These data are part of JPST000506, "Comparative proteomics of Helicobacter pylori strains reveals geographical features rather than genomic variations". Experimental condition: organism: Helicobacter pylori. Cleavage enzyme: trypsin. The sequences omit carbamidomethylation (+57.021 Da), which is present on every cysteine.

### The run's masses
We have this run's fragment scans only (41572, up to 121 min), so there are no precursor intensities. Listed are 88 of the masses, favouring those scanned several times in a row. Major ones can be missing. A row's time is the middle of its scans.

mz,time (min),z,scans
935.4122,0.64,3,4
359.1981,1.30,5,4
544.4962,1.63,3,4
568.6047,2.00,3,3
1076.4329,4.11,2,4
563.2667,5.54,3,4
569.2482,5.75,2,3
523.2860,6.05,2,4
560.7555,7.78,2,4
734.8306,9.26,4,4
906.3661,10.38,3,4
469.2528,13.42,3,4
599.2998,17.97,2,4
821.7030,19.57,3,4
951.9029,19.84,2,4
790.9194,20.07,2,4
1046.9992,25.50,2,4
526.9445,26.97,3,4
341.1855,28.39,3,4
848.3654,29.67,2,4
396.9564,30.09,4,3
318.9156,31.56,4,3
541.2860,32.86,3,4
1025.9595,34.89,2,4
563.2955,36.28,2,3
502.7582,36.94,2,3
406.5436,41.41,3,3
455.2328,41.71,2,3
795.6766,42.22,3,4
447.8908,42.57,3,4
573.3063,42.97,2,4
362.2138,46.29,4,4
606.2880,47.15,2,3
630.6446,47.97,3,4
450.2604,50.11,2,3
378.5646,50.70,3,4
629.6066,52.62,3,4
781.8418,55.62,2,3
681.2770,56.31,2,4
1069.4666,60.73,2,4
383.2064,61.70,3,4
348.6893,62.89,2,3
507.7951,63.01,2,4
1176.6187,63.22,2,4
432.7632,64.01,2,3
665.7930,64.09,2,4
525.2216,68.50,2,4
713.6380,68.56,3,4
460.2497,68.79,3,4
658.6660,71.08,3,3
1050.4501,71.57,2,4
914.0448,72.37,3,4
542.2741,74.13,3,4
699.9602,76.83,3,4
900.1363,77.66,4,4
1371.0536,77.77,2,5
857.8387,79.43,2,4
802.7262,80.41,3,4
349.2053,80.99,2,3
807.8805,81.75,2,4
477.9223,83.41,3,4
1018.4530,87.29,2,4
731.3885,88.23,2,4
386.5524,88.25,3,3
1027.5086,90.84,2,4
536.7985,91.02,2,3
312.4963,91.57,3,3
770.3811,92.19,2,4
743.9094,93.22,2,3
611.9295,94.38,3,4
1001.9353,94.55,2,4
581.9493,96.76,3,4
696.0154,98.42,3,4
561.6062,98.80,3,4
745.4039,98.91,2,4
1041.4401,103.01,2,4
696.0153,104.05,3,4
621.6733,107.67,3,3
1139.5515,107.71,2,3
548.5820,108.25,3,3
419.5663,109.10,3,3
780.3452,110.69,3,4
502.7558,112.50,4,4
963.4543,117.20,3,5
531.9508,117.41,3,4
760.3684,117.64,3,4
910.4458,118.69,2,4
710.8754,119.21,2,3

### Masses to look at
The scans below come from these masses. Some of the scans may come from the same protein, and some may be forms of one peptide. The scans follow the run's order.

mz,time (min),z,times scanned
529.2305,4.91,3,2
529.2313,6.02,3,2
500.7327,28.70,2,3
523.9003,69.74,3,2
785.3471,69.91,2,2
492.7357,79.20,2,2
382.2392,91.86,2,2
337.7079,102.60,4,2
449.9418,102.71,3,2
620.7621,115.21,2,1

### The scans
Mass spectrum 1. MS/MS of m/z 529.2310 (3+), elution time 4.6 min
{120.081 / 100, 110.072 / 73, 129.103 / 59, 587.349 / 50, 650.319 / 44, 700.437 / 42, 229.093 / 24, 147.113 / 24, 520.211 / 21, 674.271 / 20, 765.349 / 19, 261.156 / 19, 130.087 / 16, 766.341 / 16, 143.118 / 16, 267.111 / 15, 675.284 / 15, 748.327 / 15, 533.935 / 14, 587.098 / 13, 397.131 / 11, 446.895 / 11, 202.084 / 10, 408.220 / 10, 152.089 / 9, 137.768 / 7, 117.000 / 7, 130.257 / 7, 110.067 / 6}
Fragment assignments: 147.113 y1 +K, 261.156 y2 +N, 650.319 y5 +EM(ox)I, 765.349 y6 +D, 202.084 b2 +SN, 674.271 b6, 129.103 y1-H2O, 130.087 y1-NH3, 748.327 y6-NH3, 120.081 immonium F
Leading candidate: SNKDDNFDEM(ox)INK
P(correct): 99%
Protein: Cytotoxin-associated protein N (cagN, A0A2L0VZM6)

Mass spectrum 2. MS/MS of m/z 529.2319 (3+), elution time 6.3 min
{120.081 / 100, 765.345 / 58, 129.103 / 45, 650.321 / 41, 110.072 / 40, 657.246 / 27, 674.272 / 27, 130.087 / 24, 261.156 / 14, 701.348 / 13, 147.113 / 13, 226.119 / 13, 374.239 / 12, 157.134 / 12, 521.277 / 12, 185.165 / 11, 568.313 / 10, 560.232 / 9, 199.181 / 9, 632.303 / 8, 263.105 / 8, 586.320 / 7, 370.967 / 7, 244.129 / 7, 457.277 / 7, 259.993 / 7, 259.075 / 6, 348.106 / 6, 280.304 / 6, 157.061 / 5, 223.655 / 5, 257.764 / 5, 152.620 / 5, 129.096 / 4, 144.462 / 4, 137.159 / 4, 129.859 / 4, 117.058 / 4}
The same precursor as scan 1, but 2 min later. Recurring here: scan 1's b6, y1, y2, y5 and y6.
Fragment assignments: 147.113 y1 +K, 261.156 y2 +N, 374.239 y3 +I, 521.277 y4 +M(ox), 650.321 y5 +E, 765.345 y6 +D, 560.232 b5, 674.272 b6 +N, 129.103 y1-H2O, 130.087 y1-NH3, 244.129 y2-NH3, 457.277 y4-CH4SO, 586.320 y5-CH4SO, 632.303 y5-H2O, 701.348 y6-CH4SO, 657.246 b6-NH3, 263.105 int FD, 120.081 immonium F
Leading candidate: SNKDDNFDEM(ox)INK
P(correct): 99%
Protein: Cytotoxin-associated protein N (cagN, A0A2L0VZM6)

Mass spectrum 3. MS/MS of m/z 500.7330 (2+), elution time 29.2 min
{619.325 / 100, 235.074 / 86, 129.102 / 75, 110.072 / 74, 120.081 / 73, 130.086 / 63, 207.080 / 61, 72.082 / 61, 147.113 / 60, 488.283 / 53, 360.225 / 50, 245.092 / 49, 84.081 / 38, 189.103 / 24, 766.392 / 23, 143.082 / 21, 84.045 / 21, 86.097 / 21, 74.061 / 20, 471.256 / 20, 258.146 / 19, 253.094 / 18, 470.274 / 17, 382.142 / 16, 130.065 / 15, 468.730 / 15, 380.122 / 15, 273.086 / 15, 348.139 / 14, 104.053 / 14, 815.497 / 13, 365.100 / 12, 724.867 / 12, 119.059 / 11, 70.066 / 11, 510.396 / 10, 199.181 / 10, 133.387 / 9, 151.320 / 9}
Fragment assignments: 147.113 y1 +K, 360.225 y3 +NV, 488.283 y4 +Q, 619.325 y5 +M, 766.392 y6 +F, 235.074 b2 +M(ox)S, 382.142 b3 +F, 129.102 y1-H2O, 130.086 y1-NH3, 470.274 y4-H2O, 471.256 y4-NH3, 207.080 a2, 72.082 immonium V, 84.045 immonium Q-NH3, 84.081 immonium K-NH3, 104.053 immonium M, 120.081 immonium F
Leading candidate: M(ox)SFMQNVK
P(correct): 99%
Protein: Phosphoglycerate kinase (pgk, A0A1A9HBL0)

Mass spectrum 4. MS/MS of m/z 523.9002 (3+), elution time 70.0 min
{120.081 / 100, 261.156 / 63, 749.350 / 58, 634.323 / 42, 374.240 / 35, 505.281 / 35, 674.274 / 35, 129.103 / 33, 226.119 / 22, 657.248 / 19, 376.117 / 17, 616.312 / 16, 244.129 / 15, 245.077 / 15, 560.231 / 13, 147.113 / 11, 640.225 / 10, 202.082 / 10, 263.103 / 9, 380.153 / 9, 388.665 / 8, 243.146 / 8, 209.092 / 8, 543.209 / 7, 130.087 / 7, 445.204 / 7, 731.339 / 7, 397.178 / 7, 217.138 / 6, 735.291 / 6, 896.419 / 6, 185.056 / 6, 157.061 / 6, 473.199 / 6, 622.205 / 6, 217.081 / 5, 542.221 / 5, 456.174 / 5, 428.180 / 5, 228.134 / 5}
Against scan 1, the neutral mass is about 15.99 Da lighter. The peaks in common include that scan's b2, b6, y1 and y2. Shifted by that mass: that scan's y5 to 634.323, y6 to 749.350.
Fragment assignments: 147.113 y1 +K, 261.156 y2 +N, 374.240 y3 +I, 505.281 y4 +M, 634.323 y5 +E, 749.350 y6 +D, 896.419 y7 +F, 202.082 b2 +SN, 445.204 b4 +KD, 560.231 b5 +D, 674.274 b6 +N, 129.103 y1-H2O, 130.087 y1-NH3, 243.146 y2-H2O, 244.129 y2-NH3, 616.312 y5-H2O, 731.339 y6-H2O, 185.056 b2-NH3, 428.180 b4-NH3, 542.221 b5-H2O, 543.209 b5-NH3, 657.248 b6-NH3, 217.081 int DE-CO, 228.134 int IN, 245.077 int DE, 263.103 int FD, 376.117 int DEM, 473.199 int NKDD, 120.081 immonium F
Leading candidate: SNKDDNFDEMINK
P(correct): 99%
Protein: Cytotoxin-associated protein N (cagN, A0A2L0VZM6)

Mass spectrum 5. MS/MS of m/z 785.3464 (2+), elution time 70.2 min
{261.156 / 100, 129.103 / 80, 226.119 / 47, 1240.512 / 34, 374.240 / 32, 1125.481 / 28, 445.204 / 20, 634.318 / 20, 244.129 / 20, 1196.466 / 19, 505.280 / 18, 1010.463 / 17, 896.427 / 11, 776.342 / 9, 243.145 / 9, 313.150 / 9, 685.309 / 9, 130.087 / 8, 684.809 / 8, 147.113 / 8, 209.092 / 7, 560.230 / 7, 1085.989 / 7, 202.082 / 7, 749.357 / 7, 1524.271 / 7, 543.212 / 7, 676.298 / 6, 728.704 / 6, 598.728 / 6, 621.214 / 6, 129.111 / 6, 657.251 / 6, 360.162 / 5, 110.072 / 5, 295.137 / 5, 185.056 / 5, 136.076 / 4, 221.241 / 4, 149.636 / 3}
Same neutral mass as scan 4, in a different charge state and at about the same time. The peaks in common include that scan's b5, y1, y2, y3, y4, y5, y6 and y7.
Fragment assignments: 147.113 y1 +K, 261.156 y2 +N, 374.240 y3 +I, 505.280 y4 +M, 634.318 y5 +E, 749.357 y6 +D, 896.427 y7 +F, 1010.463 y8 +N, 1125.481 y9 +D, 1240.512 y10 +D, 684.809 y11^2 +K, 202.082 b2 +SN, 445.204 b4 +KD, 560.230 b5 +D, 1196.466 b10, 598.728 b10^2, 129.103 y1-H2O, 130.087 y1-NH3, 243.145 y2-H2O, 244.129 y2-NH3, 676.298 y11-NH3^2, 185.056 b2-NH3, 313.150 b3-NH3, 543.212 b5-NH3, 657.251 b6-NH3, 776.342 p-H2O^2, 685.309 y11^2 M+1
Leading candidate: SNKDDNFDEMINK
P(correct): 99%
Protein: Cytotoxin-associated protein N (cagN, A0A2L0VZM6)

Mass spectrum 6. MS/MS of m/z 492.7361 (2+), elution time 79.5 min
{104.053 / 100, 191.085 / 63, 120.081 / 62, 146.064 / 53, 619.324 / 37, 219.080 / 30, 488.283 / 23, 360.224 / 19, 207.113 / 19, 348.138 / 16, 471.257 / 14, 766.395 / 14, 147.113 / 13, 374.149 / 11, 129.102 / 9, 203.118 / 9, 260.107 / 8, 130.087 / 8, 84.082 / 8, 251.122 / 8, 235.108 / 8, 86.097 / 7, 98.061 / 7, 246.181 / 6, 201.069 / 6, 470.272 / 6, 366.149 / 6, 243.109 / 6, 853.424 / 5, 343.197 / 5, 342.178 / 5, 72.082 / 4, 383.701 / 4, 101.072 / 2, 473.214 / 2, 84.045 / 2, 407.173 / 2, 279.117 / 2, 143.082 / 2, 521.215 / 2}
Compared with scan 3, the neutral mass is about 15.99 Da lighter. The peaks in common include that scan's y1, y3, y4, y5 and y6. Shifted by that mass: that scan's b2 to 219.080, b3 to 366.149.
Fragment assignments: 147.113 y1 +K, 246.181 y2 +V, 360.224 y3 +N, 488.283 y4 +Q, 619.324 y5 +M, 766.395 y6 +F, 383.701 y6^2, 853.424 y7 +S, 219.080 b2 +MS, 366.149 b3 +F, 129.102 y1-H2O, 130.087 y1-NH3, 343.197 y3-NH3, 470.272 y4-H2O, 471.257 y4-NH3, 201.069 b2-H2O, 348.138 b3-H2O, 191.085 a2, 207.113 int SF-CO, 235.108 int SF, 243.109 int QN, 251.122 int FM-CO, 260.107 int MQ, 279.117 int FM, 342.178 int QNV, 374.149 int MQN, 407.173 int FMQ, 521.215 int FMQN, 72.082 immonium V, 84.045 immonium Q-NH3, 84.082 immonium K-NH3, 101.072 immonium Q, 104.053 immonium M, 120.081 immonium F
Leading candidate: MSFMQNVK
P(correct): 99%
Protein: Phosphoglycerate kinase (pgk, A0A1A9HBL0)

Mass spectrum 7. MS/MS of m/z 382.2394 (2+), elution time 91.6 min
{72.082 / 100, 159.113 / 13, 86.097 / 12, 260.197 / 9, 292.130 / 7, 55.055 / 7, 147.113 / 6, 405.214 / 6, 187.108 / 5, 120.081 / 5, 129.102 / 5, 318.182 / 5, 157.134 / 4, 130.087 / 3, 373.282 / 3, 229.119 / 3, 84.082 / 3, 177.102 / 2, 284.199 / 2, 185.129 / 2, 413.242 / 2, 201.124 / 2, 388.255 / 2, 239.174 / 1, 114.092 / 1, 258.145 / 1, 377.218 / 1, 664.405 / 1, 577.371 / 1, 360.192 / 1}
Fragment assignments: 147.113 y1 +K, 260.197 y2 +L, 373.282 y3 +L, 577.371 y5 +GF, 664.405 y6 +S, 187.108 b2 +VS, 129.102 y1-H2O, 130.087 y1-NH3, 159.113 a2, 292.130 int SGF, 318.182 int GFL, 405.214 int SGFL, 72.082 immonium V, 84.082 immonium K-NH3, 86.097 immonium L/I, 120.081 immonium F
Leading candidate: VSGFLLK
P(correct): 98%
Protein: Phosphoglycerate kinase (pgk, A0A1A9HBL0)

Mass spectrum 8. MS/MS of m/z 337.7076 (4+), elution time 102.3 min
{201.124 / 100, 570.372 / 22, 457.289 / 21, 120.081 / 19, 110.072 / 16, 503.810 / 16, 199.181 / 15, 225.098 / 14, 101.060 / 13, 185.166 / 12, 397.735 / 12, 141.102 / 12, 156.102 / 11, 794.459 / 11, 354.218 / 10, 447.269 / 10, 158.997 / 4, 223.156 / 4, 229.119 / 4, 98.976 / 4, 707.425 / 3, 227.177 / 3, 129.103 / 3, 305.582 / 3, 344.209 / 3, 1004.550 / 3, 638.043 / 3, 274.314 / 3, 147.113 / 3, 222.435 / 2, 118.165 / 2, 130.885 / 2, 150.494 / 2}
Fragment assignments: 147.113 y1 +K, 457.289 y4 +GRP, 570.372 y5 +L, 707.425 y6 +H, 354.218 y6^2, 794.459 y7 +S, 397.735 y7^2, 447.269 y8^2 +V, 503.810 y9^2 +L, 229.119 b2 +DI, 129.103 y1-H2O, 201.124 a2, 199.181 int II-CO, 225.098 int SH, 227.177 int II, 110.072 immonium H
Leading candidate: DIILVSHLGRPK
P(correct): 99%
Protein: Phosphoglycerate kinase (pgk, A0A1A9HBL0)

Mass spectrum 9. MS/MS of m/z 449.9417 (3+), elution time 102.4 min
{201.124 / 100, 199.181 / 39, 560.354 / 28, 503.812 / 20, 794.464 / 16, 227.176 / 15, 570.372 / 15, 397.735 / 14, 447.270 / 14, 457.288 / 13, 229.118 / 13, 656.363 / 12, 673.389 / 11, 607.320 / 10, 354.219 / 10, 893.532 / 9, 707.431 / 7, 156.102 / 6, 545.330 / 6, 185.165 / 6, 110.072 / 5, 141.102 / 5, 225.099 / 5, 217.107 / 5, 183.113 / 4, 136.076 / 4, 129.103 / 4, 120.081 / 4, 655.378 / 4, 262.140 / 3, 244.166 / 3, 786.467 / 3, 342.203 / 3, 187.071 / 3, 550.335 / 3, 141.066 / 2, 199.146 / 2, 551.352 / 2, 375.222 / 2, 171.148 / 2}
The same neutral mass as scan 8, in a different charge state and at about the same time. Recurring here: that scan's y4, y5, y6, y6^2, y7, y7^2, y8^2 and y9^2.
Fragment assignments: 244.166 y2 +PK, 457.288 y4 +GR, 570.372 y5 +L, 707.431 y6 +H, 354.219 y6^2, 794.464 y7 +S, 397.735 y7^2, 893.532 y8 +V, 447.270 y8^2, 503.812 y9^2 +L, 560.354 y10^2 +I, 229.118 b2 +DI, 342.203 b3 +I, 129.103 y1-H2O, 551.352 y10-H2O^2, 201.124 a2, 225.099 int SH, 110.072 immonium H
Leading candidate: DIILVSHLGRPK
P(correct): 99%
Protein: Phosphoglycerate kinase (pgk, A0A1A9HBL0)
Probable second peptide in the scan: LIQGLLDK, 2+, precursor 450.28. Ions: 227.176 b2, 262.140 y2, 375.222 y3, 545.330 y5, 673.389 y6, 786.467 y7

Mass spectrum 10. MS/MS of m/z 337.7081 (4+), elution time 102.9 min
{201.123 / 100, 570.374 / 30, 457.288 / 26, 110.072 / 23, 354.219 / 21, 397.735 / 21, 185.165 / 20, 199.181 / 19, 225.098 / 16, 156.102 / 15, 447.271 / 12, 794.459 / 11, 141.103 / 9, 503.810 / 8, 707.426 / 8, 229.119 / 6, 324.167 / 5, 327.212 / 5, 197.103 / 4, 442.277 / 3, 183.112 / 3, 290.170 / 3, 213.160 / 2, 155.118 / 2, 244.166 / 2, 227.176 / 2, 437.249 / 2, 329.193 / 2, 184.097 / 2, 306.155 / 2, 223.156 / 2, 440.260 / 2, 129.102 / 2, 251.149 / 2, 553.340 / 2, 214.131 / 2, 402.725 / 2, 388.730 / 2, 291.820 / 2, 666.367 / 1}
Same neutral mass as scan 9, in a different charge state and at about the same time. Recurring here: scan 9's y4, y5, y6, y6^2, y7, y7^2, y8^2 and y9^2.
Fragment assignments: 244.166 y2 +PK, 457.288 y4 +GR, 570.374 y5 +L, 707.426 y6 +H, 354.219 y6^2, 794.459 y7 +S, 397.735 y7^2, 447.271 y8^2 +V, 503.810 y9^2 +L, 229.119 b2 +DI, 129.102 y1-H2O, 440.260 y4-NH3, 553.340 y5-NH3, 388.730 y7-H2O^2, 201.123 a2, 185.165 int LV-CO, 197.103 int SH-CO, 199.181 int II-CO, 213.160 int LV, 214.131 int GR, 223.156 int HL-CO, 225.098 int SH, 227.176 int II, 251.149 int HL, 306.155 int VSH-H2O, 324.167 int VSH, 327.212 int LGR, 437.249 int LVSH, 110.072 immonium H
Leading candidate: DIILVSHLGRPK
P(correct): 99%
Protein: Phosphoglycerate kinase (pgk, A0A1A9HBL0)

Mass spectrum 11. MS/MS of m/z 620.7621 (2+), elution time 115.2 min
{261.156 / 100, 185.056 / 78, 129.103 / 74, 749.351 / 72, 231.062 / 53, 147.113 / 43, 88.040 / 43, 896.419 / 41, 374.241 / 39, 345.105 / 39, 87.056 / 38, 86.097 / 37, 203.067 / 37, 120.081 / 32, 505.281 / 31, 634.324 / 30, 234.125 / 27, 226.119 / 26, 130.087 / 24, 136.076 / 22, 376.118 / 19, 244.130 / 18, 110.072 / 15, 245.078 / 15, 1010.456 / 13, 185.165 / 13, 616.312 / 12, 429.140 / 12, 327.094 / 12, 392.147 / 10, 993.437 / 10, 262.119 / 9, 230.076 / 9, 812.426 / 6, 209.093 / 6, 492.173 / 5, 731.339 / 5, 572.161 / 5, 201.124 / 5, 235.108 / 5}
Compared with scan 5, this peptide measures about 329.17 Da lighter. The peaks in common include scan 5's y1, y2, y3, y4, y5, y6, y7 and y8. Moved by the same mass: scan 5's b5 to 231.062 (b2 here).
Fragment assignments: 147.113 y1 +K, 261.156 y2 +N, 374.241 y3 +I, 505.281 y4 +M, 634.324 y5 +E, 749.351 y6 +D, 896.419 y7 +F, 1010.456 y8 +N, 231.062 b2 +DD, 345.105 b3 +N, 492.173 b4 +F, 129.103 y1-H2O, 130.087 y1-NH3, 244.130 y2-NH3, 616.312 y5-H2O, 731.339 y6-H2O, 993.437 y8-NH3, 327.094 b3-H2O, 88.040 a1, 203.067 a2, 230.076 int DN, 234.125 int NF-CO, 245.078 int DE, 262.119 int NF, 376.118 int DEM, 392.147 int FDE, 86.097 immonium L/I, 87.056 immonium N, 120.081 immonium F
Leading candidate: DDNFDEMINK
P(correct): 99%
Protein: Cytotoxin-associated protein N (cagN, A0A2L0VZM6)

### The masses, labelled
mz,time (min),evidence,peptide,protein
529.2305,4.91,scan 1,SNKDDNFDEM(ox)INK,cagN
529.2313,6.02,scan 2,SNKDDNFDEM(ox)INK,cagN
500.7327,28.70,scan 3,M(ox)SFMQNVK,pgk
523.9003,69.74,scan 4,SNKDDNFDEMINK,cagN
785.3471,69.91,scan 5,SNKDDNFDEMINK,cagN
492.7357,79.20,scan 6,MSFMQNVK,pgk
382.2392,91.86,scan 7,VSGFLLK,pgk
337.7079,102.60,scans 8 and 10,DIILVSHLGRPK,pgk
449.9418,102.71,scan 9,DIILVSHLGRPK,pgk
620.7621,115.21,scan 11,DDNFDEMINK,cagN

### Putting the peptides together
- Scans 1, 2, 4, 5 and 11: 2 peptides of Cytotoxin-associated protein N (cagN, A0A2L0VZM6). These scans cover residues 133-145 of its 306 residues.
- Scans 3, 6, 7, 8, 9 and 10: 3 peptides of Phosphoglycerate kinase (pgk, A0A1A9HBL0). These scans cover residues 5-12, 63-74 and 174-180 of its 402 residues.